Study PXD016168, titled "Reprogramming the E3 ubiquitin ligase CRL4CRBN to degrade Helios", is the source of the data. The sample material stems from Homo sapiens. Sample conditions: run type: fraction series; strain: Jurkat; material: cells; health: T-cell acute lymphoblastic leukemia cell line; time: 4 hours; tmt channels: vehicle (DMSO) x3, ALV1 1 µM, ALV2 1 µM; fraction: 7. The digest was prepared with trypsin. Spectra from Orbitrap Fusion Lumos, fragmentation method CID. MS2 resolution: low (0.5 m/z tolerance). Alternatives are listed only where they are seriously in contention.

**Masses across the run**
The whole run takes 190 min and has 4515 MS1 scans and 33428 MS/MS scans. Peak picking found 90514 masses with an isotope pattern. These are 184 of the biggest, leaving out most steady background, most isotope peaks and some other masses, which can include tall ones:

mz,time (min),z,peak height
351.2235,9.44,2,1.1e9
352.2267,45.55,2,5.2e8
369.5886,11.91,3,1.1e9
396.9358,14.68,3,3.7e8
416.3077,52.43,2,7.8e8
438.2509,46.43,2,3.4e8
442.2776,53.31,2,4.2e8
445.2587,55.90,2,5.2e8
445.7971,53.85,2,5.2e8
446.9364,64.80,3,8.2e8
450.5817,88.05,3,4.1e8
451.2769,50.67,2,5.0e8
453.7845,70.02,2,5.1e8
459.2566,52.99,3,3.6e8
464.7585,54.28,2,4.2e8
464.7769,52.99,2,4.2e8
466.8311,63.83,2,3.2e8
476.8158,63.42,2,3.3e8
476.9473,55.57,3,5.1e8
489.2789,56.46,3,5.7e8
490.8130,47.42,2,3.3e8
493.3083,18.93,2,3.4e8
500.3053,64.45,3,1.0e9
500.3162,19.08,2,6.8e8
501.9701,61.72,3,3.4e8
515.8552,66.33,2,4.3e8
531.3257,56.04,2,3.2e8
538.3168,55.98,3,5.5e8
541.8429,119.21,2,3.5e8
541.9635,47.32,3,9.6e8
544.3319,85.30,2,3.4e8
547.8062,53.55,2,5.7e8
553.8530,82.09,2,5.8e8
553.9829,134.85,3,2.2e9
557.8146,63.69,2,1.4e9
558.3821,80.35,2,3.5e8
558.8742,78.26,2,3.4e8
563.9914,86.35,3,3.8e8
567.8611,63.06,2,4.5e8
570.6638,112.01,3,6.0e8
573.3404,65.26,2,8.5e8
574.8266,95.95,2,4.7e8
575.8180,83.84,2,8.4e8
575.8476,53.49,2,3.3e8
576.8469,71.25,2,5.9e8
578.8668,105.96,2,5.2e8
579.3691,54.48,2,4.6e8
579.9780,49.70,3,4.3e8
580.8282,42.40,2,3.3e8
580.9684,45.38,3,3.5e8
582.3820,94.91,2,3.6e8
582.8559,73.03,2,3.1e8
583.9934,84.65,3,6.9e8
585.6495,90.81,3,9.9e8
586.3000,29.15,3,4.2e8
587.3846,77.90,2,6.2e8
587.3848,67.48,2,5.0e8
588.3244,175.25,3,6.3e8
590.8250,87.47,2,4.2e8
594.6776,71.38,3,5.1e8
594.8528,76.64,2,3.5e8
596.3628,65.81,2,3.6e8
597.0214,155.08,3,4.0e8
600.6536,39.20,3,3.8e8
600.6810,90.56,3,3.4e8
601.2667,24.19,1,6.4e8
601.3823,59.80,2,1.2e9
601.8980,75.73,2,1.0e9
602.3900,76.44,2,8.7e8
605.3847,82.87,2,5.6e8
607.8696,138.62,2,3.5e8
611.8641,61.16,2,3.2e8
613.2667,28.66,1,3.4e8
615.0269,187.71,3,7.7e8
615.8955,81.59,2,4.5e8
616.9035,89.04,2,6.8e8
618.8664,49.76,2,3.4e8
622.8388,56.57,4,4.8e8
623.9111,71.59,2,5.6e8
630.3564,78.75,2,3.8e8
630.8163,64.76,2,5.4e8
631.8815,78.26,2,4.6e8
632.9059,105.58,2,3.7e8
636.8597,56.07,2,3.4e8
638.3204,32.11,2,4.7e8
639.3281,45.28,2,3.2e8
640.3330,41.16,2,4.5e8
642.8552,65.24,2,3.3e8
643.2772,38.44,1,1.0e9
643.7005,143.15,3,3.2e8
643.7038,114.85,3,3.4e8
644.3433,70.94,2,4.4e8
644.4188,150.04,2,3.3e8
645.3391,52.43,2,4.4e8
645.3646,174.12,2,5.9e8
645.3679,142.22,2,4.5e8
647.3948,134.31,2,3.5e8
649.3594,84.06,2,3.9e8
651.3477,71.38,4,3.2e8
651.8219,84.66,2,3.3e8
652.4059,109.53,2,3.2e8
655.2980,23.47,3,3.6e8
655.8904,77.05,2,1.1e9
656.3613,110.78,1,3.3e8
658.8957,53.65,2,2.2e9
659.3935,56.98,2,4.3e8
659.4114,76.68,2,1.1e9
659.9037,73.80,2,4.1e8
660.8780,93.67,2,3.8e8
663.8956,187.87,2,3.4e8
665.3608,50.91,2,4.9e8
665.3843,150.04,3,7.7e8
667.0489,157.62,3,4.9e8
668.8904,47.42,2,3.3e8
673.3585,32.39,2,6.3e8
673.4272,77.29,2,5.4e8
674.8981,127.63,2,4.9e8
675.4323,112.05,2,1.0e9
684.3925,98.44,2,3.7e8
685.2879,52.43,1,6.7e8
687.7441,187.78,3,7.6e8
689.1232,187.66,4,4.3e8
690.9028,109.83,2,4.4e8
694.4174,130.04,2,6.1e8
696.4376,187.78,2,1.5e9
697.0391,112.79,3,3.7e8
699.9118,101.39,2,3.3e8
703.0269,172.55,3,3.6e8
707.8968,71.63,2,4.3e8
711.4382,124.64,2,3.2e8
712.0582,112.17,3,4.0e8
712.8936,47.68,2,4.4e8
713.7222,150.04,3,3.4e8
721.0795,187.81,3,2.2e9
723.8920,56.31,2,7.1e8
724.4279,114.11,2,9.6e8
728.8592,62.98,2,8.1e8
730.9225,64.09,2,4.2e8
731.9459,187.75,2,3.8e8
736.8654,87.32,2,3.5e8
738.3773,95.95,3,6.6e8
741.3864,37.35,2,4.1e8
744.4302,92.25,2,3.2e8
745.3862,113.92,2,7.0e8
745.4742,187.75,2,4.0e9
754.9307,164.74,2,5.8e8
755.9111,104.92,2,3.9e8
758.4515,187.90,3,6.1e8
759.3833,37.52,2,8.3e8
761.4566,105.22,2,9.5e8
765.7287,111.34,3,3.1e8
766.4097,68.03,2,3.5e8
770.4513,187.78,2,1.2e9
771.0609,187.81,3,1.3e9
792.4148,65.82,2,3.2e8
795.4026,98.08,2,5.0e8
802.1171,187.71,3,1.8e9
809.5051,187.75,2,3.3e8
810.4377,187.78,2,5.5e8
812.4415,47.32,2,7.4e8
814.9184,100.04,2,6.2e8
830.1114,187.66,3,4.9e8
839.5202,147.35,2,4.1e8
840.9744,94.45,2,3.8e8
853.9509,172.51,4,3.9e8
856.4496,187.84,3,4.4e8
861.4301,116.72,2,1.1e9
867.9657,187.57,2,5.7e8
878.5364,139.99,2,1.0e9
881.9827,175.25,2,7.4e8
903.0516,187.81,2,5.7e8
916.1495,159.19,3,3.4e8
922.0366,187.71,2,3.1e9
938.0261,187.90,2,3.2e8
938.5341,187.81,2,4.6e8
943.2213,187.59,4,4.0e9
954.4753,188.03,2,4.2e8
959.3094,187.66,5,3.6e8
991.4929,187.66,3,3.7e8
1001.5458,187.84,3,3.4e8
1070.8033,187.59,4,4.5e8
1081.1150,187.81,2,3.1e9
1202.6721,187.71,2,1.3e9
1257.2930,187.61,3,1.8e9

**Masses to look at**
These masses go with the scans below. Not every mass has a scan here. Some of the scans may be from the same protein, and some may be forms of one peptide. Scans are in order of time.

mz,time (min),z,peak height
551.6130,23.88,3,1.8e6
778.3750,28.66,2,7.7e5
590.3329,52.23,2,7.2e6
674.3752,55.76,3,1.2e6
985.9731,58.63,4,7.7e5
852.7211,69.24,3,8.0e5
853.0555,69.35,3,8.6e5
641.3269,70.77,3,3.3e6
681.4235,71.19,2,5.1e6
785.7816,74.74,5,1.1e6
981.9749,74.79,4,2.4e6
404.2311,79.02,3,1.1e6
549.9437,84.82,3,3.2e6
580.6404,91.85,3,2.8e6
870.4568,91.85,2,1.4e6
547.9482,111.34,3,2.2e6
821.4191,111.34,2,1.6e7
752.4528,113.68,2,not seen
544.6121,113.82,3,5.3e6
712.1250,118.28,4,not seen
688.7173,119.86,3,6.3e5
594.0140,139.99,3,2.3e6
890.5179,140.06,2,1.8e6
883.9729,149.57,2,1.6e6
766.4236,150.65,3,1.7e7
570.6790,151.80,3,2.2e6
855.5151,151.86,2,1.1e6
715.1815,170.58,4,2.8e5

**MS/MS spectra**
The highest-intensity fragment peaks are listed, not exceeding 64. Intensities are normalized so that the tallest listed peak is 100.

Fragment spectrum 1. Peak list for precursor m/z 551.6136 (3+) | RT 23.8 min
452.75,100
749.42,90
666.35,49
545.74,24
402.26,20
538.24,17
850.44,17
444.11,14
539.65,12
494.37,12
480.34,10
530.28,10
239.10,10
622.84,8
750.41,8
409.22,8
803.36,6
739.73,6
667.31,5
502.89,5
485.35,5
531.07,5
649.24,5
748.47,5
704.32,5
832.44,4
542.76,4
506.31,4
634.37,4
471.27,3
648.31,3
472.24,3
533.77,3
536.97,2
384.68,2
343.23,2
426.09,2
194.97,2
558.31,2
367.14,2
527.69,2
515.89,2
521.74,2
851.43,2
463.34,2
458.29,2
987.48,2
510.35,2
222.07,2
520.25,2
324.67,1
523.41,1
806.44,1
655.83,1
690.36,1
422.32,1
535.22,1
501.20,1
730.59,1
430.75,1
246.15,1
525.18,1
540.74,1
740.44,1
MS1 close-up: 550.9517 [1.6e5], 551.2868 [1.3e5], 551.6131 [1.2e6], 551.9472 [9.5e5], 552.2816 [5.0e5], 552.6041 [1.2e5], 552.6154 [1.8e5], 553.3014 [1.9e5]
Leading candidate: [TMT6plex]-LYQDTHQEYAR
Conf.: high, 99%
Not ruled out: none
Source protein: Little elongation complex subunit 1 (ICE1, Q9Y2F5)
Fragment matches: 343.23 is b1, 402.26 is y6^2, 409.22 is y3, 444.11 is y7-NH3^2 or y7-H2O^2, 452.75 is y7^2, 485.35 is b6-H2O^2, 494.37 is b6^2, 506.31 is b2, 538.24 is y4, 545.74 is precursor-H2O^3, 558.31 is b7^2, 622.84 is b8^2, 634.37 is b3, 648.31 is y5-H2O, 666.35 is y5, 667.31 is y5 iso1, 704.32 is b9^2, 749.42 is b4, 750.41 is b4 iso1, 803.36 is y6, 832.44 is b5-H2O, 850.44 is b5, 851.43 is b5 iso1, 987.48 is b6

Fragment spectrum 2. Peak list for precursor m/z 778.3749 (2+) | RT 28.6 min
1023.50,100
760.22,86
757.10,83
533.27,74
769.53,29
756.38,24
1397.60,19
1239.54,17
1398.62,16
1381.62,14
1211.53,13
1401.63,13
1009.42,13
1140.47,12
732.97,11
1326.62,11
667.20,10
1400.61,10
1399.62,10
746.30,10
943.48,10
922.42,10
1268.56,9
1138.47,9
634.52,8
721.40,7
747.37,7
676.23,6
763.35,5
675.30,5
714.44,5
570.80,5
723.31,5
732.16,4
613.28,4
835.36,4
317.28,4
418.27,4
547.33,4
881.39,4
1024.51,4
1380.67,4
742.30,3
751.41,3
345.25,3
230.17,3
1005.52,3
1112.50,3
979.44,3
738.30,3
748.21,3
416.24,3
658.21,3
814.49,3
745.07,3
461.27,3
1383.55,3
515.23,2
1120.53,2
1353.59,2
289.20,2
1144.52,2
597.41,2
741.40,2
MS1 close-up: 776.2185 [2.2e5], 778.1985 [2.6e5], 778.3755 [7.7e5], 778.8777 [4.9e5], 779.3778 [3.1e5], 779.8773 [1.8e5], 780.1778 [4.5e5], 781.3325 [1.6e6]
Leading candidate: [TMT6plex]-STDTSC[Carbamidomethyl]QMAGLR
Conf.: high, 99%
Not ruled out: none
Source protein: Kinetochore protein Spc25 (SPC25, Q9HBM1)
Fragment matches: 289.20 is a1, 317.28 is b1, 345.25 is y3, 416.24 is y4, 418.27 is b2, 515.23 is b3-H2O, 533.27 is b3, 547.33 is y5, 634.52 is b4, 675.30 is y6, 721.40 is b5, 769.53 is precursor-H2O^2, 835.36 is y7, 881.39 is b6, 922.42 is y8, 1005.52 is y9-H2O, 1009.42 is b7, 1023.50 is y9, 1024.51 is y9 iso1, 1112.50 is a8, 1120.53 is y10-H2O, 1138.47 is y10, 1140.47 is b8, 1211.53 is b9, 1239.54 is y11, 1268.56 is b10, 1353.59 is a11, 1381.62 is b11

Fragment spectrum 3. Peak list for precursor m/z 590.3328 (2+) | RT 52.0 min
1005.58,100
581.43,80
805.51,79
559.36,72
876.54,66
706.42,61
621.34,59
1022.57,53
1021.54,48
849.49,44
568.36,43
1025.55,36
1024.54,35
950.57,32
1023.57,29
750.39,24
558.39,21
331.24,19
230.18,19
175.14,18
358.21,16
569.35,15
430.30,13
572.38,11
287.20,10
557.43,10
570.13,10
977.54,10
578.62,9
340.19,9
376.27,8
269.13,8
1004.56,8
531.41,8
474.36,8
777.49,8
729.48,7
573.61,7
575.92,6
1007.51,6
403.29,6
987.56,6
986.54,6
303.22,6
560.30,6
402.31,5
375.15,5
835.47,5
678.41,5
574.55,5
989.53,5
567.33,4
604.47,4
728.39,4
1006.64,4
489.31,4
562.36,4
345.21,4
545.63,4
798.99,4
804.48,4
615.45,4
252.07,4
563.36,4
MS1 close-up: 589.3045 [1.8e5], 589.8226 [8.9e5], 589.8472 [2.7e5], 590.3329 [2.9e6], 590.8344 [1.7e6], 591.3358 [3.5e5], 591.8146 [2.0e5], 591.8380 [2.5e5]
Leading candidate: [TMT6plex]-TVEFVAER
Conf.: high, 99%
Not ruled out: none
Source protein: Codanin-1 (CDAN1, Q8IWY9)
Fragment matches: 175.14 is y1, 287.20 is y2-NH3, 303.22 is a1, 331.24 is b1, 358.21 is y3-NH3, 375.15 is y3, 402.31 is a2, 430.30 is b2, 474.36 is y4, 531.41 is a3, 559.36 is b3, 560.30 is b3 iso1, 581.43 is precursor-H2O^2, 621.34 is y5, 678.41 is a4, 706.42 is b4, 750.39 is y6, 777.49 is a5, 805.51 is b5, 849.49 is y7, 876.54 is b6, 977.54 is a7, 987.56 is b7-H2O, 1005.58 is b7, 1006.64 is b7 iso1

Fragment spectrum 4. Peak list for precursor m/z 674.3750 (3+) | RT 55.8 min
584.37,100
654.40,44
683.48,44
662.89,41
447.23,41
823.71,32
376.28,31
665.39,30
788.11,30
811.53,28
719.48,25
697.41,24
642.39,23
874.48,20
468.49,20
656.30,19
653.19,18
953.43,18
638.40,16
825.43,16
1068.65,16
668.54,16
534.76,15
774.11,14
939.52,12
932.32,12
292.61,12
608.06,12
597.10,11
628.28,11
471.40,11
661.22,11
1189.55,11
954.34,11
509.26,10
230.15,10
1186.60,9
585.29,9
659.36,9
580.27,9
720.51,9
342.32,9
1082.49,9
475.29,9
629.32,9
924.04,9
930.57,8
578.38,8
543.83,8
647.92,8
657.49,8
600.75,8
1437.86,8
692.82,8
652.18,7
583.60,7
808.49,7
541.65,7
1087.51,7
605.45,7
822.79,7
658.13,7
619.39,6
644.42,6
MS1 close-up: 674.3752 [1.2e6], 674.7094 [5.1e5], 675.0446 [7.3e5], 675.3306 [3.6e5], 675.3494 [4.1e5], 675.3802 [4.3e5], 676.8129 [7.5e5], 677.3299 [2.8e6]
Leading candidate: [TMT6plex]-LQIVQQEQQLHASNR
Conf.: high, 99%
Not ruled out: none
Source protein: mRNA-decapping enzyme 1B (DCP1B, Q8IZD4)
Fragment matches: 342.32 is b4^2, 376.28 is y3, 447.23 is y4, 468.49 is y8-H2O^2, 471.40 is b2, 534.76 is b7^2, 541.65 is y9^2, 584.37 is b3 or y5, 662.89 is b9^2, 665.39 is b4-H2O, 668.54 is precursor-H2O^3, 683.48 is b4, 697.41 is y6, 719.48 is y12^2 or b10^2, 788.11 is b11^2, 808.49 is y7-NH3, 811.53 is b5, 823.71 is b12^2, 825.43 is y7, 924.04 is b14^2, 939.52 is b6, 953.43 is y8, 954.34 is y8 iso1, 1068.65 is b7, 1082.49 is y9, 1437.86 is b10

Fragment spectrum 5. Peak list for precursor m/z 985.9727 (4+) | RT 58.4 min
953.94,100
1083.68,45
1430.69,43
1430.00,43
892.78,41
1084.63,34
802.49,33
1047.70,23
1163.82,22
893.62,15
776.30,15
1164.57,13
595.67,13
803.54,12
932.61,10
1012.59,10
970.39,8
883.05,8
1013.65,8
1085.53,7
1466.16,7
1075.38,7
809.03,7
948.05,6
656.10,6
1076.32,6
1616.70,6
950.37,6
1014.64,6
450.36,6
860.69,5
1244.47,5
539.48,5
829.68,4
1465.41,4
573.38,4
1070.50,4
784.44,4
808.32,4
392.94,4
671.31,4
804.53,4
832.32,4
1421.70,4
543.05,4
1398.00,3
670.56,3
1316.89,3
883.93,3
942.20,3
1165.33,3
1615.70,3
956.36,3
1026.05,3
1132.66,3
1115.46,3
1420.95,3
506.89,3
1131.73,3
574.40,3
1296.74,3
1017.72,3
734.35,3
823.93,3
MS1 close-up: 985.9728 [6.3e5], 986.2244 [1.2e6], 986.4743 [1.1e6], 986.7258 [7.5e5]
Leading candidate: [TMT6plex]-TLETQPLAPDC[Carbamidomethyl]C[Carbamidomethyl]PSDQDPAPAHPSPHASPM[Oxidation]NK[TMT6plex]
Conf.: high, 99%
Not ruled out: none
Source protein: Telomerase Cajal body protein 1 (WRAP53, Q9BUR4)
Fragment matches: 573.38 is b3, 734.35 is y4, 776.30 is y20^3, 784.44 is b5-H2O, 802.49 is b5, 803.54 is b5 iso1, 883.05 is y22^3, 892.78 is y15^2 or y6, 1012.59 is b7, 1013.65 is b7 iso1, 1083.68 is b8, 1084.63 is b8 iso1, 1163.82 is y20^2 or b19^2, 1430.00 is y24^2, 1430.69 is y11-NH3, 1465.41 is y25^2

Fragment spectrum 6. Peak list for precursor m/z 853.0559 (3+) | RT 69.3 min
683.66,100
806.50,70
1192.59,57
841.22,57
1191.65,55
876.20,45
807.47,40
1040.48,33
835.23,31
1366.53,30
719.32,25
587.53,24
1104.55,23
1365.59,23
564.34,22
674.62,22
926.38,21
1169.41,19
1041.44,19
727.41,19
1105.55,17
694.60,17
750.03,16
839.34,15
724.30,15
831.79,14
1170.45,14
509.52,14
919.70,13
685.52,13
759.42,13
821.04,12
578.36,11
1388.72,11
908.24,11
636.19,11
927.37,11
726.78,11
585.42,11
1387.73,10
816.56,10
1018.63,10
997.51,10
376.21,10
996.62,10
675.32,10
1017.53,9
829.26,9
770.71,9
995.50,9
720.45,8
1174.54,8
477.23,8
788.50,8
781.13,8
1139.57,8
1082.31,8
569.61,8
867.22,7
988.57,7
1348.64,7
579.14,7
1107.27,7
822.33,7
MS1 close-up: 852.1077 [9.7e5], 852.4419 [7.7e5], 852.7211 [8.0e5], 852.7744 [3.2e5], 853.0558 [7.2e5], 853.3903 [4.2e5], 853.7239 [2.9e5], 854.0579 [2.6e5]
Leading candidate: [TMT6plex]-LDFNSPGGSSPVENSDC[Carbamidomethyl]STNSR at M+1
Conf.: fairly high, 95%
Not ruled out: none
Source protein: Little elongation complex subunit 1 (ICE1, Q9Y2F5)
Fragment matches: 376.21 is y3, 477.23 is y4, 564.34 is y5, 585.42 is y10^2, 683.66 is y12^2, 685.52 is b12-H2O^2, 694.60 is b12^2, 719.32 is b4, 720.45 is b4 iso1, 724.30 is y6, 726.78 is y13^2, 750.03 is b13-H2O^2, 770.71 is y14^2, 788.50 is b5-H2O, 806.50 is b5, 807.47 is b5 iso1, 822.33 is y7-NH3, 839.34 is y7, 876.20 is y17^2, 919.70 is y18^2, 926.38 is y8, 927.37 is y8 iso1, 1017.53 is b8, 1040.48 is y9 or b18^2, 1104.55 is b9, 1105.55 is b9 iso1, 1107.27 is y21^2, 1169.41 is y10, 1170.45 is y10 iso1, 1174.54 is b10-NH3, 1191.65 is b21^2 or b10, 1348.64 is y12-NH3, 1365.59 is y12, 1387.73 is b12, 1388.72 is b12 iso1

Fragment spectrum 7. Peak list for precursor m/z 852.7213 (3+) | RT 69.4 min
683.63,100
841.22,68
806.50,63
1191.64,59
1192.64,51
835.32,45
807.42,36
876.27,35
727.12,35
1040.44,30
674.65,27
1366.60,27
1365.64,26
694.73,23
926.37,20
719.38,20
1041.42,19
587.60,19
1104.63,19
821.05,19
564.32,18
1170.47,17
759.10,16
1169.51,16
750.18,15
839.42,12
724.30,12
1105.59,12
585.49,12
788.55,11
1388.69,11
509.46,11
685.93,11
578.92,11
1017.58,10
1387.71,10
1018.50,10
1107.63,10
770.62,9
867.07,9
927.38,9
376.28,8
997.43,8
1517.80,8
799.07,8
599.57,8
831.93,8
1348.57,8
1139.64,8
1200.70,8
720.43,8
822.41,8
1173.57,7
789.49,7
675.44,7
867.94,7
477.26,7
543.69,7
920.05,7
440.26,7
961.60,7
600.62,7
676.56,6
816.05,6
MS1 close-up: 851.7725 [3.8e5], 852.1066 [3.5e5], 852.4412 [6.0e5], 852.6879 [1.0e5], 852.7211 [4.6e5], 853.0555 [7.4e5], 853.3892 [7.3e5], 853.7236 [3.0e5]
Leading candidate: [TMT6plex]-LDFNSPGGSSPVENSDC[Carbamidomethyl]STNSR
Conf.: high, 99%
Not ruled out: none
Source protein: Little elongation complex subunit 1 (ICE1, Q9Y2F5)
Fragment matches: 376.28 is y3, 440.26 is b2-H2O, 477.26 is y4, 509.46 is b8^2, 564.32 is y5, 585.49 is y10^2, 683.63 is y12^2, 694.73 is b12^2, 719.38 is b4, 720.43 is b4 iso1, 724.30 is y6, 727.12 is y13^2, 750.18 is b13-H2O^2, 759.10 is b13^2, 770.62 is y14^2, 788.55 is b5-H2O, 799.07 is y15^2, 806.50 is b5, 807.42 is b5 iso1, 816.05 is b14^2, 822.41 is y7-NH3, 839.42 is y7, 867.07 is y17-H2O^2, 876.27 is y17^2, 926.37 is y8, 927.38 is y8 iso1, 997.43 is b17^2, 1017.58 is b8, 1040.44 is y9, 1041.42 is y9 iso1, 1104.63 is b9, 1105.59 is b9 iso1, 1107.63 is y21^2, 1169.51 is y10, 1173.57 is b10-H2O, 1191.64 is b10 or b21^2, 1348.57 is y12-NH3, 1365.64 is y12, 1366.60 is y12 iso1, 1387.71 is b12

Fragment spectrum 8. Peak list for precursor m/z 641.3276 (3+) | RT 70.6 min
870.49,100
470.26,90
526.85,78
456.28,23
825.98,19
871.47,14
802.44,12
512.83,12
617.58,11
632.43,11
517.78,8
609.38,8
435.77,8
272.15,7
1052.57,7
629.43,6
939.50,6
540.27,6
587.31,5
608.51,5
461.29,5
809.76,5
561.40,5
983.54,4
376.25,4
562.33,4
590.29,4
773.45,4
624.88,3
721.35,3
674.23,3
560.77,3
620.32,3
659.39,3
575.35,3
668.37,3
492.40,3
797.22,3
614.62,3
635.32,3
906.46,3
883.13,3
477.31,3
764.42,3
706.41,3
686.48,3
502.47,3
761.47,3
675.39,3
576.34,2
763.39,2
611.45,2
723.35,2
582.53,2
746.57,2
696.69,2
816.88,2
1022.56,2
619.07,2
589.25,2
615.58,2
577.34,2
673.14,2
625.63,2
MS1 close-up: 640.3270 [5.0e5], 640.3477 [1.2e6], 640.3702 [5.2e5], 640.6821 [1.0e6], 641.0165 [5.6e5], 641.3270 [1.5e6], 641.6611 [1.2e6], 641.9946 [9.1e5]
Leading candidate: [TMT6plex]-C[Carbamidomethyl]SLPDHLPSVGEEPR
Conf.: high, 99%
Not ruled out: none
Source protein: Choline/ethanolamine kinase (CHKB, Q9Y259)
Fragment matches: 272.15 is y2, 435.77 is y8^2, 470.26 is b6^2, 477.31 is b2, 492.40 is y9^2, 517.78 is b7-H2O^2, 526.85 is b7^2, 575.35 is b8^2, 587.31 is y5, 590.29 is b3, 609.38 is y11-H2O^2, 686.48 is y6, 723.35 is y13^2, 761.47 is b12^2, 773.45 is y7, 802.44 is b5, 825.98 is b13^2, 870.49 is y8, 871.47 is y8 iso1, 939.50 is b6, 983.54 is y9, 1052.57 is b7

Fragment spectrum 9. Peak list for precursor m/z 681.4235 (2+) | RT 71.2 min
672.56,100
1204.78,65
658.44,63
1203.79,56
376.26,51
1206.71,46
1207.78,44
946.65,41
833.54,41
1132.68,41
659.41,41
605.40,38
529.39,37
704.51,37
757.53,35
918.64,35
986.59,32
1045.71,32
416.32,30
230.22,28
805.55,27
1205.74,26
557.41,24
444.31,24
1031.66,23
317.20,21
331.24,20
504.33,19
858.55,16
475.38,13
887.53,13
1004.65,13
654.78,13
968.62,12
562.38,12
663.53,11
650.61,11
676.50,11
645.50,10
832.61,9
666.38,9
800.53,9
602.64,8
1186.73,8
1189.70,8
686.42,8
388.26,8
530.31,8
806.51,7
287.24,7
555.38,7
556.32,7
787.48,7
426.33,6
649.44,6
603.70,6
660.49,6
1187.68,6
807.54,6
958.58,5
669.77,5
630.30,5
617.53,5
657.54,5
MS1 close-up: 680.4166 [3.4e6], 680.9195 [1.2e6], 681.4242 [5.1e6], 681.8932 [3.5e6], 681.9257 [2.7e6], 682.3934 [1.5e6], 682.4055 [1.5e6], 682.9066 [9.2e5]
Leading candidate: [TMT6plex]-SVLEVTQK[TMT6plex]
Conf.: high, 99%
Not ruled out: none
Source protein: DNA polymerase eta (POLH, Q9Y253)
Fragment matches: 317.20 is b1, 376.26 is y1, 388.26 is a2, 416.32 is b2, 504.33 is y2, 529.39 is b3, 530.31 is b3 iso1, 605.40 is y3, 658.44 is b4, 672.56 is precursor-H2O^2, 686.42 is y4-H2O, 704.51 is y4, 757.53 is b5, 833.54 is y5, 858.55 is b6, 946.65 is y6, 958.58 is a7, 968.62 is b7-H2O, 986.59 is b7, 1045.71 is y7

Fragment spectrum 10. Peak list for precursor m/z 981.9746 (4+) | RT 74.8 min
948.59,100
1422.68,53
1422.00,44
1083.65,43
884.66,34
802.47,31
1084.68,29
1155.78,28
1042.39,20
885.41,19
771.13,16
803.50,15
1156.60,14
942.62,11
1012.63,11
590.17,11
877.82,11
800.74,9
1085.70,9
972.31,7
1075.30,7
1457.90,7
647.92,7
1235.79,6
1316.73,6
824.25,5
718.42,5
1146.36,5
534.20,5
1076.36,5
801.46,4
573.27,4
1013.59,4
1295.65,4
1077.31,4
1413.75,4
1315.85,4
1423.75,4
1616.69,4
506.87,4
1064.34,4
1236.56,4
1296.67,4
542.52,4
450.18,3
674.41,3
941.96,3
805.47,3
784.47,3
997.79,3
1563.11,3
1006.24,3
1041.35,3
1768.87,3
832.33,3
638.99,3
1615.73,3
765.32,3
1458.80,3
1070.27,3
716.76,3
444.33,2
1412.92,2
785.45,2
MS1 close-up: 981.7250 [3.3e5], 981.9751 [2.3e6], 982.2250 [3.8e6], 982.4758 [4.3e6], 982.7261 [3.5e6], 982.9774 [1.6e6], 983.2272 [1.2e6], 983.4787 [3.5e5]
Against scan 5, the neutral mass is about 15.99 Da lighter. Recurring here: scan 5's b3, b5, b7 and b8. Shifted by that mass, divided by the ion's charge: that scan's y4 to 718.42, y20^3 to 771.13, y22^3 to 877.82, y24^2 to 1422.00.
Leading candidate: [TMT6plex]-TLETQPLAPDC[Carbamidomethyl]C[Carbamidomethyl]PSDQDPAPAHPSPHASPMNK[TMT6plex]
Conf.: high, 99%
Not ruled out: none
Source protein: Telomerase Cajal body protein 1 (WRAP53, Q9BUR4)
Fragment matches: 444.33 is b2, 573.27 is b3, 647.92 is y10^2, 674.41 is b4, 718.42 is y4, 771.13 is y20^3, 784.47 is b5-H2O, 800.74 is y13^2, 802.47 is b5, 803.50 is b5 iso1, 805.47 is y5, 877.82 is y22^3, 884.66 is y15^2, 941.96 is y16^2, 948.59 is y24^3, 1006.24 is y17^2, 1012.63 is b7, 1083.65 is b8, 1084.68 is b8 iso1, 1155.78 is y20^2, 1235.79 is y21^2, 1295.65 is b10, 1296.67 is b10 iso1, 1315.85 is y22^2, 1413.75 is y11-H2O, 1422.00 is y24^2, 1615.73 is b12

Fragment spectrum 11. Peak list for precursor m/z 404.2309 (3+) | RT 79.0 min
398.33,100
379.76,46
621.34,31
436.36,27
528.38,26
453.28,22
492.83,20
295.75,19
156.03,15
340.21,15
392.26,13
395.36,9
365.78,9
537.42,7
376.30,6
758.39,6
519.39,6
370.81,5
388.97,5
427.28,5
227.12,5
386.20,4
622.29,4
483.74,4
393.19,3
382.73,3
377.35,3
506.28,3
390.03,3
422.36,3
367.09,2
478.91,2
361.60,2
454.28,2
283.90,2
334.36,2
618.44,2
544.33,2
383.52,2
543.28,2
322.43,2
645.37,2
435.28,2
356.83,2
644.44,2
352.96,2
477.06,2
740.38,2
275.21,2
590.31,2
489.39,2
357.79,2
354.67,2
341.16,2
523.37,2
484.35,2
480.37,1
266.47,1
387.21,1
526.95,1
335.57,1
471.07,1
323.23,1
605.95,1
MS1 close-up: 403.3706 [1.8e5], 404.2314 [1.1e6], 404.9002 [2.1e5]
Leading candidate: [TMT6plex]-YLDHLLAH
Conf.: high, 99%
Not ruled out: none
Source protein: Phosphorylase b kinase regulatory subunit alpha, skeletal muscle isoform (PHKA1, P46020)
Fragment matches: 156.03 is y1, 295.75 is y5^2, 340.21 is y3, 379.76 is b4^2, 398.33 is precursor-H2O^3, 436.36 is b5^2, 453.28 is y4, 454.28 is y4 iso1, 492.83 is b6^2, 506.28 is b2, 528.38 is b7^2, 621.34 is b3, 622.29 is b3 iso1, 758.39 is b4

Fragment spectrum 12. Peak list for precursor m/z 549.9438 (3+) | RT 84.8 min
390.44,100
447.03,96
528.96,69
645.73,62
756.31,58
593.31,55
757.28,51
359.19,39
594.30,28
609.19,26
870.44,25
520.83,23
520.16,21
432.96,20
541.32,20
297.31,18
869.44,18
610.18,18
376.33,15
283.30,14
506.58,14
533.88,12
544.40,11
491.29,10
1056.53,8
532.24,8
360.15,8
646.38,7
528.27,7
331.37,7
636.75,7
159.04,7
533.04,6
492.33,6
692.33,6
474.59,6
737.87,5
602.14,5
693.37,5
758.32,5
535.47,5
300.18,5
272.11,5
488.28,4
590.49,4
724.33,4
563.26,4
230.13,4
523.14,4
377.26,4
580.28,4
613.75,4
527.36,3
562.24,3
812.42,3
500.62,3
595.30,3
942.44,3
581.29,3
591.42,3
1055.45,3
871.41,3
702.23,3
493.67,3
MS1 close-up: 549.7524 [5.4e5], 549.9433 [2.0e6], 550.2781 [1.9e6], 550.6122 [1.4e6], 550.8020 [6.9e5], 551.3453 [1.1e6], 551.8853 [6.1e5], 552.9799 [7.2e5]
Leading candidate: [TMT6plex]-EPHWLFGTM[Oxidation]ER
Conf.: high, 98%
Not ruled out: none
Source protein: Choline/ethanolamine kinase (CHKB, Q9Y259)
Fragment matches: 159.04 is imm(W), 297.31 is b3^2, 359.19 is b1, 360.15 is b1 iso1, 390.44 is b4^2, 447.03 is b5^2, 520.16 is b6^2, 528.27 is y8^2, 593.31 is b3, 594.30 is b3 iso1, 609.19 is y5, 645.73 is y10^2, 756.31 is y6, 869.44 is y7, 1055.45 is y8

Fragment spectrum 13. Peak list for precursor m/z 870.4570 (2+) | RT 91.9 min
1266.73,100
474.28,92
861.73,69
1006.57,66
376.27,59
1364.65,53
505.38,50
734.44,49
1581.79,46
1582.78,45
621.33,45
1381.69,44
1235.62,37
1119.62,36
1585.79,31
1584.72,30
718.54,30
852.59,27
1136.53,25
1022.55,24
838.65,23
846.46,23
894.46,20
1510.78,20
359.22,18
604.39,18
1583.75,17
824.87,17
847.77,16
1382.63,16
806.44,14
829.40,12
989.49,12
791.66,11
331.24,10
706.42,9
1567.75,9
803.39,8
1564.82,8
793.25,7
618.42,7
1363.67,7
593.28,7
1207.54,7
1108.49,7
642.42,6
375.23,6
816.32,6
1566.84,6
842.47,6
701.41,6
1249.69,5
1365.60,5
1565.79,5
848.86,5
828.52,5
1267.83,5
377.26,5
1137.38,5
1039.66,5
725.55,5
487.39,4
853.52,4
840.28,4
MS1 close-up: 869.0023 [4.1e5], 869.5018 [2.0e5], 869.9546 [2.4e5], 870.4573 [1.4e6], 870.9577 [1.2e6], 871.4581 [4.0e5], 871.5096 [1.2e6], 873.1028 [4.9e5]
Leading candidate: [TMT6plex]-EDFLC[Carbamidomethyl]QNVEK[TMT6plex]
Conf.: high, 99%
Not ruled out: none
Source protein: Little elongation complex subunit 1 (ICE1, Q9Y2F5)
Fragment matches: 331.24 is a1, 359.22 is b1, 376.27 is y1, 377.26 is y1 iso1, 474.28 is b2, 487.39 is y2-H2O, 505.38 is y2, 593.28 is a3, 604.39 is y3, 621.33 is b3, 701.41 is y4-NH3, 706.42 is a4, 718.54 is y4, 734.44 is b4, 828.52 is y5-H2O, 829.40 is y5-NH3, 846.46 is y5, 861.73 is precursor-H2O^2, 894.46 is b5, 989.49 is y6-NH3, 1006.57 is y6, 1022.55 is b6, 1108.49 is a7, 1119.62 is y7, 1136.53 is b7, 1137.38 is b7 iso1, 1207.54 is a8, 1235.62 is b8, 1249.69 is y8-NH3, 1266.73 is y8, 1267.83 is y8 iso1, 1363.67 is y9-H2O, 1364.65 is b9, 1365.60 is b9 iso1, 1381.69 is y9, 1382.63 is y9 iso1

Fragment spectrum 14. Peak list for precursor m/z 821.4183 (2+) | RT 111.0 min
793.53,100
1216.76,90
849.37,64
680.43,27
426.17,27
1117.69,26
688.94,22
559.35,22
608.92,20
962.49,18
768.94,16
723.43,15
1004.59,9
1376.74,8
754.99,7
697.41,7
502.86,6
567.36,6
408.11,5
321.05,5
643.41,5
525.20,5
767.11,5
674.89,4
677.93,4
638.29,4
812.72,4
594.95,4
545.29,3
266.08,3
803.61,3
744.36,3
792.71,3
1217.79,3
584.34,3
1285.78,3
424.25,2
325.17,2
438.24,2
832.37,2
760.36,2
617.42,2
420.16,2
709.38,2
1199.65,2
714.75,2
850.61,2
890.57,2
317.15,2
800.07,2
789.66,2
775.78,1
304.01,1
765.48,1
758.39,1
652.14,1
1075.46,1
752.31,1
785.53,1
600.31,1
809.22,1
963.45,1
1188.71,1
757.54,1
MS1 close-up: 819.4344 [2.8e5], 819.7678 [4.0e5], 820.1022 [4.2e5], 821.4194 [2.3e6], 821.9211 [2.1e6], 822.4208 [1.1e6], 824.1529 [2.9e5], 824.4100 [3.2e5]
Leading candidate: [TMT6plex]-AHEILPNLVC[Carbamidomethyl]C[Carbamidomethyl]S
Conf.: high, 99%
Not ruled out: none
Source protein: T-complex protein 1 subunit theta (CCT8, P50990)
Fragment matches: 266.08 is y2, 408.11 is y3-H2O, 426.17 is y3, 438.24 is b2, 502.86 is b7^2, 525.20 is y4, 559.35 is b8^2, 567.36 is b3, 608.92 is b9^2, 638.29 is y5, 680.43 is b4, 688.94 is b10^2, 768.94 is b11^2, 793.53 is b5, 832.37 is y7-NH3, 849.37 is y7, 890.57 is b6, 962.49 is y8, 963.45 is y8 iso1, 1004.59 is b7, 1117.69 is b8, 1216.76 is b9, 1217.79 is b9 iso1, 1376.74 is b10

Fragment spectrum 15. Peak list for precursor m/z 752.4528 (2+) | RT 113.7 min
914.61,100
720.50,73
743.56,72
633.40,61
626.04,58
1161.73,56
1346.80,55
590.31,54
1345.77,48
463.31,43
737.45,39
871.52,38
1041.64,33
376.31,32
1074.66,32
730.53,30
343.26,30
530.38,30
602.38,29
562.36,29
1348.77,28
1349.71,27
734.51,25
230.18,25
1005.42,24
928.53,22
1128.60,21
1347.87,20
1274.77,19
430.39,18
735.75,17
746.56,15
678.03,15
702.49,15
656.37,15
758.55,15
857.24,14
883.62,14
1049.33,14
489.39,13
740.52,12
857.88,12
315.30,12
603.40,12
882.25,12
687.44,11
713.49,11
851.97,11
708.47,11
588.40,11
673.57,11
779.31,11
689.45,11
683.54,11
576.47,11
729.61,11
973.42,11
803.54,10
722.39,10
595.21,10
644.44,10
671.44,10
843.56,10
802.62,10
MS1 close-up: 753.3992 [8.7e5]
Leading candidate: [TMT6plex]-LSC[Carbamidomethyl]PALGISK[TMT6plex]
Conf.: high, 99%
Not ruled out: none
Source protein: Histone-lysine N-methyltransferase SUV39H1 (SUV39H1, O43463)
Fragment matches: 315.30 is a1, 343.26 is b1, 376.31 is y1, 430.39 is b2, 463.31 is y2, 562.36 is a3, 576.47 is y3, 590.31 is b3, 633.40 is y4, 687.44 is b4, 743.56 is precursor-H2O^2, 746.56 is y5, 758.55 is b5, 843.56 is a6, 871.52 is b6, 914.61 is y7, 928.53 is b7, 1041.64 is b8, 1074.66 is y8, 1128.60 is b9, 1161.73 is y9

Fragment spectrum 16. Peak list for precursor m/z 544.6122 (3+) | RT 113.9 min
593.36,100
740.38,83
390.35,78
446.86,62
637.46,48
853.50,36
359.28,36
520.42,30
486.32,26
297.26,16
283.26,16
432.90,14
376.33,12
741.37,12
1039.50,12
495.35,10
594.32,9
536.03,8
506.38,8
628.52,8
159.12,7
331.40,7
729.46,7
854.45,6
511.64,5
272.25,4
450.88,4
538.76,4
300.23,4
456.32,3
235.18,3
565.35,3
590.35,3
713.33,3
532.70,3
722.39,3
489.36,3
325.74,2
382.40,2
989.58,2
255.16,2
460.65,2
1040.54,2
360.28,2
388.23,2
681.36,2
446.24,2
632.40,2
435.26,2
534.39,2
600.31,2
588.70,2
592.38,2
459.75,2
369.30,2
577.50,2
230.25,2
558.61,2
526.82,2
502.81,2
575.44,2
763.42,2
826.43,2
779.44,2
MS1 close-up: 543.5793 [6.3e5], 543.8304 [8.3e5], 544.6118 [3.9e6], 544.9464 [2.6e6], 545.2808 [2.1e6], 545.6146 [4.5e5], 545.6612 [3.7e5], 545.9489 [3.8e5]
Compared with scan 12, this peptide measures about 15.99 Da lighter. Recurring here: that scan's b1, b4^2 and b5^2. Moved by the same mass, divided by the ion's charge: that scan's y6 to 740.38, y7 to 853.50, y10^2 to 637.46.
Leading candidate: [TMT6plex]-EPHWLFGTMER
Conf.: high, 99%
Not ruled out: none
Source protein: Choline/ethanolamine kinase (CHKB, Q9Y259)
Fragment matches: 159.12 is imm(W), 297.26 is y5^2 or b3^2, 359.28 is b1, 360.28 is b1 iso1, 390.35 is b4^2, 435.26 is y3, 446.86 is b5^2, 456.32 is b2, 520.42 is y8^2 or b6^2, 565.35 is a3, 590.35 is b8-H2O^2, 593.36 is b3 or y5, 628.52 is y10-H2O^2, 637.46 is y10^2, 722.39 is y6-H2O, 729.46 is b10^2, 740.38 is y6, 741.37 is y6 iso1, 779.44 is b4, 853.50 is y7, 854.45 is y7 iso1, 1039.50 is y8 or b6

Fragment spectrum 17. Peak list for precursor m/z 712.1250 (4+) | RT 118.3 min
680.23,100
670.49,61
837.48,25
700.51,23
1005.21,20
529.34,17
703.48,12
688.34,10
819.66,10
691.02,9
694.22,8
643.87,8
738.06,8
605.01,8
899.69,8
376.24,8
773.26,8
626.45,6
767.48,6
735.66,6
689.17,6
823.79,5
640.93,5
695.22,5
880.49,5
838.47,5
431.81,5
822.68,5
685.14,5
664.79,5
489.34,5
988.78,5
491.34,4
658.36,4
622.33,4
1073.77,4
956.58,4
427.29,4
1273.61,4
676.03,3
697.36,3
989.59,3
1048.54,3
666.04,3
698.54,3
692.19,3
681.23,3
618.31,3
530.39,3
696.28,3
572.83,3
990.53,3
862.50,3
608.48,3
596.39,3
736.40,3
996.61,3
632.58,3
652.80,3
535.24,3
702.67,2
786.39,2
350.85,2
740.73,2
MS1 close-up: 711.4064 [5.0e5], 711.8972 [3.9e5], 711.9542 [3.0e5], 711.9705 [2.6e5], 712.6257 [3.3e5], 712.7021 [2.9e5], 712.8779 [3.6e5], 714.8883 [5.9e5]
Leading candidate: [TMT6plex]-ALDPPNPNC[Carbamidomethyl]YVC[Carbamidomethyl]ASK[TMT6plex]PEVTVR
Conf.: high, 99%
Not ruled out: none
Source protein: SUMO-activating enzyme subunit 2 (UBA2, Q9UBT2)
Fragment matches: 529.34 is b3, 530.39 is b3 iso1, 605.01 is b9^2, 626.45 is b4, 670.49 is y15^3, 680.23 is y10-NH3^2, 688.34 is y10^2, 700.51 is y6, 738.06 is y11^2, 819.66 is y12^2, 837.48 is b6, 838.47 is b6 iso1, 899.69 is y13^2, 956.58 is y14^2, 1005.21 is y15^2, 1048.54 is b8, 1073.77 is b15^2

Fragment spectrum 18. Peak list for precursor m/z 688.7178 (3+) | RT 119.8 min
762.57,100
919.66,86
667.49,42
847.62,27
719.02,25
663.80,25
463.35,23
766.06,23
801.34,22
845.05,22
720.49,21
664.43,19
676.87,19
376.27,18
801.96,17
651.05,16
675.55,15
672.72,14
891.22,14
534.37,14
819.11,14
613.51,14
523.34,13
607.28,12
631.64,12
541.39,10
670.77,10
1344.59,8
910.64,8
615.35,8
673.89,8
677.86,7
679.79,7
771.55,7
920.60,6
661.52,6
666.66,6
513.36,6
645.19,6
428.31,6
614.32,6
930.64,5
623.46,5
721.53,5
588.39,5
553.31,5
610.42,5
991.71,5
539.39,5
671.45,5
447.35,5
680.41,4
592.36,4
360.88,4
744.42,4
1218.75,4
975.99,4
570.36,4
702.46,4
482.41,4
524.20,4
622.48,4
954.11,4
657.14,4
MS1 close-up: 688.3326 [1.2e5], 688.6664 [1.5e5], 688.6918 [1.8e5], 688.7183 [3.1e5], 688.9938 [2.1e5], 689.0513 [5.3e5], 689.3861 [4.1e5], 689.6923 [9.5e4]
Leading candidate: ILGSGISSSSVLHGM[Oxidation]VFK[TMT6plex]
Conf.: high, 99%
Not ruled out: none
Source protein: T-complex protein 1 subunit theta (CCT8, P50990)
Fragment matches: 376.27 is y1, 428.31 is b5, 482.41 is y6^2, 523.34 is y2, 524.20 is y2 iso1, 541.39 is b6, 610.42 is b7-H2O, 613.51 is y16^3, 622.48 is y3, 631.64 is y9^2, 651.05 is y17^3, 675.55 is y10^2, 719.02 is y11^2, 762.57 is y12^2, 771.55 is b16^2, 819.11 is y13^2, 845.05 is b17^2, 847.62 is y14^2, 891.22 is y15^2, 919.66 is y16^2, 975.99 is y17^2

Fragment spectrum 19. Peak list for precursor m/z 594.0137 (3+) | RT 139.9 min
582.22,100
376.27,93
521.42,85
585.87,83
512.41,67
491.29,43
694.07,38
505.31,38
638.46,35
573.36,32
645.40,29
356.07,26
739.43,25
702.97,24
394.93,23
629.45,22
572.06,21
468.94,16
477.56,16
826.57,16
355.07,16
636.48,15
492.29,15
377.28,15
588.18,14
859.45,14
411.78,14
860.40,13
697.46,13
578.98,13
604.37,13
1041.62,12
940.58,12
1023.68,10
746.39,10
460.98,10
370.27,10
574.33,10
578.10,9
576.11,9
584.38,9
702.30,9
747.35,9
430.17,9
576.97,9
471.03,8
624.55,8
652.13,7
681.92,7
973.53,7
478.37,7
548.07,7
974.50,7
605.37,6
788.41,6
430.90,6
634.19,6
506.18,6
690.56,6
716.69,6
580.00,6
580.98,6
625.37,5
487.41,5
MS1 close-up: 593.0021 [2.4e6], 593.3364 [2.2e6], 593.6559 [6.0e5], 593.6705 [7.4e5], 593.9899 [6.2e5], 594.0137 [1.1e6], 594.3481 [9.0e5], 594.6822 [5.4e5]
Leading candidate: [TMT6plex]-QILLENTFSEK[TMT6plex]
Conf.: high, 99%
Not ruled out: none
Source protein: Sacsin (SACS, Q9NZJ4)
Fragment matches: 370.27 is y4^2, 376.27 is y1, 377.28 is y1 iso1, 471.03 is b6^2, 487.41 is y2-H2O, 505.31 is y2, 506.18 is y2 iso1, 512.41 is b7-H2O^2, 521.42 is b7^2, 584.38 is b3, 585.87 is b8-H2O^2, 588.18 is precursor-H2O^3, 629.45 is b9-H2O^2, 638.46 is b9^2, 694.07 is b10-H2O^2, 697.46 is b4, 702.97 is b10^2 or y10-H2O^2, 739.43 is y4, 826.57 is b5, 940.58 is b6, 1041.62 is b7

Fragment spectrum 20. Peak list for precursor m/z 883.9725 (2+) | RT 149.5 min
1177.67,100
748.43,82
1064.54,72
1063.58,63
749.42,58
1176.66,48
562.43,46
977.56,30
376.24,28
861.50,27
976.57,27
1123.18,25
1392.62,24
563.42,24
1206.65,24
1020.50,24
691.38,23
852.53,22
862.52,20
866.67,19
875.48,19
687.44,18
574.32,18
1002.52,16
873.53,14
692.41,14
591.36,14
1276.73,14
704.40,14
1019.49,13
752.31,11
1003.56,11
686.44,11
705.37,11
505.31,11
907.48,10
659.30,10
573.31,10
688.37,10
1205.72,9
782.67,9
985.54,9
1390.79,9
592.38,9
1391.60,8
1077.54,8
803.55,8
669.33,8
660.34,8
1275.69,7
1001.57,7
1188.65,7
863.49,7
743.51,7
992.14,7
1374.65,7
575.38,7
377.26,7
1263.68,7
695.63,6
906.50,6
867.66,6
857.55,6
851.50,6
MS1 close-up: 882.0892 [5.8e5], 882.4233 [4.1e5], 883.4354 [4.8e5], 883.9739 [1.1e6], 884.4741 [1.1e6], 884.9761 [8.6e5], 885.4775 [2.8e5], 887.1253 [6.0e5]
Leading candidate: YTLNVLSDLGEGEK[TMT6plex]
Conf.: high, 99%
Not ruled out: none
Source protein: Plastin-1 (PLS1, Q14651)
Fragment matches: 376.24 is y1, 377.26 is y1 iso1, 505.31 is y2, 562.43 is y3, 573.31 is b5-H2O, 574.32 is b5-NH3, 575.38 is b5-NH3 iso1, 591.36 is b5, 686.44 is b6-H2O, 687.44 is b6-NH3, 688.37 is b6-NH3 iso1, 691.38 is y4, 695.63 is y11^2, 704.40 is b6, 748.43 is y5, 861.50 is y6, 906.50 is b8, 976.57 is y7, 1001.57 is b9-H2O, 1002.52 is b9-NH3, 1003.56 is b9-NH3 iso1, 1019.49 is b9, 1063.58 is y8, 1176.66 is y9, 1177.67 is a11, 1188.65 is b11-NH3, 1205.72 is b11, 1275.69 is y10, 1374.65 is b13-NH3

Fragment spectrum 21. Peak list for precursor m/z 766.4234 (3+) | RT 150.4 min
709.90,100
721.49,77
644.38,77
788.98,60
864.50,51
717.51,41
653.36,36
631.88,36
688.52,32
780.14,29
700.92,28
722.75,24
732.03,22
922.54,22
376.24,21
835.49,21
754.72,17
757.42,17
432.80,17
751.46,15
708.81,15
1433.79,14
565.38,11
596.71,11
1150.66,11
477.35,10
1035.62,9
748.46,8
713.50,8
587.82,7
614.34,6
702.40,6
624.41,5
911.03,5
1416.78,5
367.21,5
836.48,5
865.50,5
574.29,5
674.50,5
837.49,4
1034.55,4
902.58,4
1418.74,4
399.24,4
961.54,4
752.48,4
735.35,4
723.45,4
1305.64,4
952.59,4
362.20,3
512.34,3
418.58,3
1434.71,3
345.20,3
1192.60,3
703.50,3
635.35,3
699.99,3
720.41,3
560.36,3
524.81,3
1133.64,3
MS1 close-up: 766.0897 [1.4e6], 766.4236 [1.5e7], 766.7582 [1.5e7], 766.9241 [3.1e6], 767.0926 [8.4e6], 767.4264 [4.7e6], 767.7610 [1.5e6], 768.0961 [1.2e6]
Leading candidate: [TMT6plex]-DAPTHLPSVDLSNPFTK[TMT6plex]
Conf.: high, 99%
Not ruled out: none
Source protein: Regulation of nuclear pre-mRNA domain-containing protein 2 (RPRD2, Q5VT52)
Fragment matches: 345.20 is b1, 376.24 is y1 or b5^2, 432.80 is b6^2, 477.35 is y2, 524.81 is b8^2, 565.38 is b9-H2O^2, 574.29 is b9^2, 614.34 is b4, 624.41 is y3, 631.88 is b10^2, 688.52 is b11^2, 717.51 is y11^2, 721.49 is y4, 732.03 is b12^2, 751.46 is b5, 752.48 is b5 iso1, 780.14 is b13-H2O^2, 788.98 is b13^2, 835.49 is y5, 864.50 is b6, 865.50 is b6 iso1, 911.03 is b15^2, 922.54 is y6, 952.59 is b16-H2O^2, 1035.62 is y7, 1133.64 is y8-NH3, 1150.66 is y8, 1416.78 is y11-NH3, 1433.79 is y11, 1434.71 is y11 iso1

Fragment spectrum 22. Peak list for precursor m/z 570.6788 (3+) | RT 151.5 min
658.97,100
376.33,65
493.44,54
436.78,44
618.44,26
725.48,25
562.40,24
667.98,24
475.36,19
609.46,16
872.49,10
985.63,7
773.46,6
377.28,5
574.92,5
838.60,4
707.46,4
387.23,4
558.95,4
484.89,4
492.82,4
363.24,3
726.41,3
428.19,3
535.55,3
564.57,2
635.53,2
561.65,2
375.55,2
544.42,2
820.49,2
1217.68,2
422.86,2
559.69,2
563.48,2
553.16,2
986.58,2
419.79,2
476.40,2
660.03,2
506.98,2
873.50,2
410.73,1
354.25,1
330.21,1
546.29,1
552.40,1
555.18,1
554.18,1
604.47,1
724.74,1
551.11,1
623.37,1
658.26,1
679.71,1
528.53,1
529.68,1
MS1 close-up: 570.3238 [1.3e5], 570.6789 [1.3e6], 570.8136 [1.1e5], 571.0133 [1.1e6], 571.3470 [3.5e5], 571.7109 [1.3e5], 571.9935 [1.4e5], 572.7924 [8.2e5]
Leading candidate: [TMT6plex]-STGALNVLYSVK[TMT6plex]
Conf.: high, 99%
Not ruled out: none
Source protein: Sacsin (SACS, Q9NZJ4)
Fragment matches: 363.24 is y4^2, 376.33 is y1, 377.28 is y1 iso1, 387.23 is b6^2, 436.78 is b7^2, 475.36 is y2, 476.40 is y2 iso1, 493.44 is b8^2, 544.42 is y3-H2O, 562.40 is y3, 563.48 is y3 iso1, 574.92 is b9^2, 609.46 is b10-H2O^2 or y9-H2O^2, 618.44 is y9^2 or b10^2, 658.97 is b11-H2O^2, 667.98 is b11^2, 707.46 is y4-H2O, 725.48 is y4, 726.41 is y4 iso1, 773.46 is b6, 820.49 is y5-H2O, 838.60 is y5, 872.49 is b7, 873.50 is b7 iso1, 985.63 is b8, 986.58 is b8 iso1

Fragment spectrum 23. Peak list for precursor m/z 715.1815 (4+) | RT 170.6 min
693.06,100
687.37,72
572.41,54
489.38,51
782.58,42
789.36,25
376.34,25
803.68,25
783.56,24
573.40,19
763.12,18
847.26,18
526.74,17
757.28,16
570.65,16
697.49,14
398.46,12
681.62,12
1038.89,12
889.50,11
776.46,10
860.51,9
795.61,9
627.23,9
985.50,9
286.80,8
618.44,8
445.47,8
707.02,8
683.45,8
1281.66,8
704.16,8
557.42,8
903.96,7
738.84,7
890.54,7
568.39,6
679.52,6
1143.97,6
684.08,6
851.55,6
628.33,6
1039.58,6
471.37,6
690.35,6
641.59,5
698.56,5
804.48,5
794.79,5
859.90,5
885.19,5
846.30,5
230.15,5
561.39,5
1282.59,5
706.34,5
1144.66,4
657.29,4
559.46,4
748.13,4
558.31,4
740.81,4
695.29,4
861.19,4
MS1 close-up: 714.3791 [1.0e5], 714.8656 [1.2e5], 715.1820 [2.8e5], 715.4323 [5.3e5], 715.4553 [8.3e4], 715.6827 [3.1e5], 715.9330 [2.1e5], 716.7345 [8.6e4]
Leading candidate: [TMT6plex]-ITSSSAIYDNPNLIK[TMT6plex]PIPVK[TMT6plex]
Conf.: high, 99%
Not ruled out: none
Source protein: mRNA-decapping enzyme 1B (DCP1B, Q8IZD4)
Fragment matches: 286.80 is y3^2, 376.34 is y1, 526.74 is y10^3 or b8^2, 570.65 is y6^2, 572.41 is y3, 573.40 is y3 iso1, 618.44 is b4, 627.23 is y7^2, 641.59 is b10^2, 687.37 is b5-H2O, 776.46 is b6, 782.58 is y5, 783.56 is y5 iso1, 789.36 is y10^2, 803.68 is b13^2, 846.30 is y11^2, 859.90 is b14^2, 889.50 is b7, 890.54 is b7 iso1, 985.50 is y13^2, 1038.89 is b15^2, 1281.66 is b10, 1282.59 is b10 iso1

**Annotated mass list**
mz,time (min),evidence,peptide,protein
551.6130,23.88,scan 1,[TMT6plex]-LYQDTHQEYAR,ICE1
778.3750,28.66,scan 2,[TMT6plex]-STDTSC[Carbamidomethyl]QMAGLR,SPC25
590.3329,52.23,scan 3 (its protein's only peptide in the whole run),[TMT6plex]-TVEFVAER,CDAN1 (rests on one peptide)
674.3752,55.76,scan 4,[TMT6plex]-LQIVQQEQQLHASNR,DCP1B
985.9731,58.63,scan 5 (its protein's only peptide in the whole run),[TMT6plex]-TLETQPLAPDC[Carbamidomethyl]C[Carbamidomethyl]PSDQDPAPAHPSPHASPM[Oxidation]NK[TMT6plex],WRAP53 (rests on one peptide)
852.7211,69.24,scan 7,[TMT6plex]-LDFNSPGGSSPVENSDC[Carbamidomethyl]STNSR,ICE1
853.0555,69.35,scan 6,[TMT6plex]-LDFNSPGGSSPVENSDC[Carbamidomethyl]STNSR at M+1,ICE1
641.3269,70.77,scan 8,[TMT6plex]-C[Carbamidomethyl]SLPDHLPSVGEEPR,CHKB
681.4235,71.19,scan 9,[TMT6plex]-SVLEVTQK[TMT6plex],POLH
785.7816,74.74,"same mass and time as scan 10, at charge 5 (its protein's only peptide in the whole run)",[TMT6plex]-TLETQPLAPDC[Carbamidomethyl]C[Carbamidomethyl]PSDQDPAPAHPSPHASPMNK[TMT6plex],WRAP53 (rests on one peptide)
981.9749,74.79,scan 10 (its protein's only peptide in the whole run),[TMT6plex]-TLETQPLAPDC[Carbamidomethyl]C[Carbamidomethyl]PSDQDPAPAHPSPHASPMNK[TMT6plex],WRAP53 (rests on one peptide)
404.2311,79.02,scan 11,[TMT6plex]-YLDHLLAH,PHKA1
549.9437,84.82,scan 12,[TMT6plex]-EPHWLFGTM[Oxidation]ER,CHKB
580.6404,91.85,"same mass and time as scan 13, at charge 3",[TMT6plex]-EDFLC[Carbamidomethyl]QNVEK[TMT6plex],ICE1
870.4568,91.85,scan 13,[TMT6plex]-EDFLC[Carbamidomethyl]QNVEK[TMT6plex],ICE1
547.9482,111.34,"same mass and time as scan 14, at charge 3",[TMT6plex]-AHEILPNLVC[Carbamidomethyl]C[Carbamidomethyl]S,CCT8
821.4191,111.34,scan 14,[TMT6plex]-AHEILPNLVC[Carbamidomethyl]C[Carbamidomethyl]S,CCT8
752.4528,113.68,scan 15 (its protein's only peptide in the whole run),[TMT6plex]-LSC[Carbamidomethyl]PALGISK[TMT6plex],SUV39H1 (rests on one peptide)
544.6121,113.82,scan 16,[TMT6plex]-EPHWLFGTMER,CHKB
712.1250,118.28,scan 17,[TMT6plex]-ALDPPNPNC[Carbamidomethyl]YVC[Carbamidomethyl]ASK[TMT6plex]PEVTVR,UBA2
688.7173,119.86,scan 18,ILGSGISSSSVLHGM[Oxidation]VFK[TMT6plex],CCT8
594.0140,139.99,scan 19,[TMT6plex]-QILLENTFSEK[TMT6plex],SACS
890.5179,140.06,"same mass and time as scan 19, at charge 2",[TMT6plex]-QILLENTFSEK[TMT6plex],SACS
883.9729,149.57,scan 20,YTLNVLSDLGEGEK[TMT6plex],PLS1
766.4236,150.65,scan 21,[TMT6plex]-DAPTHLPSVDLSNPFTK[TMT6plex],RPRD2
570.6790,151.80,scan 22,[TMT6plex]-STGALNVLYSVK[TMT6plex],SACS
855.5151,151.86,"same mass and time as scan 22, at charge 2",[TMT6plex]-STGALNVLYSVK[TMT6plex],SACS
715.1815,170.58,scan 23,[TMT6plex]-ITSSSAIYDNPNLIK[TMT6plex]PIPVK[TMT6plex],DCP1B

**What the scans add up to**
- Scans 1, 6, 7 and 13: 3 peptides of Little elongation complex subunit 1 (ICE1, Q9Y2F5). These scans cover residues 108-118, 275-284 and 935-956 of its 2266 residues.
- Scans 4 and 23: 2 peptides of mRNA-decapping enzyme 1B (DCP1B, Q8IZD4). These scans cover residues 184-203 and 456-470 of its 617 residues.
- Scans 8, 12 and 16: 2 peptides of Choline/ethanolamine kinase (CHKB, Q9Y259). These scans cover residues 85-99 and 184-194 of its 395 residues.
- Scans 14 and 18: 2 peptides of T-complex protein 1 subunit theta (CCT8, P50990). These scans cover residues 139-150 and 207-224 of its 548 residues.
- Scans 19 and 22: 2 peptides of Sacsin (SACS, Q9NZJ4). These scans cover residues 2044-2054 and 2755-2766 of its 4579 residues.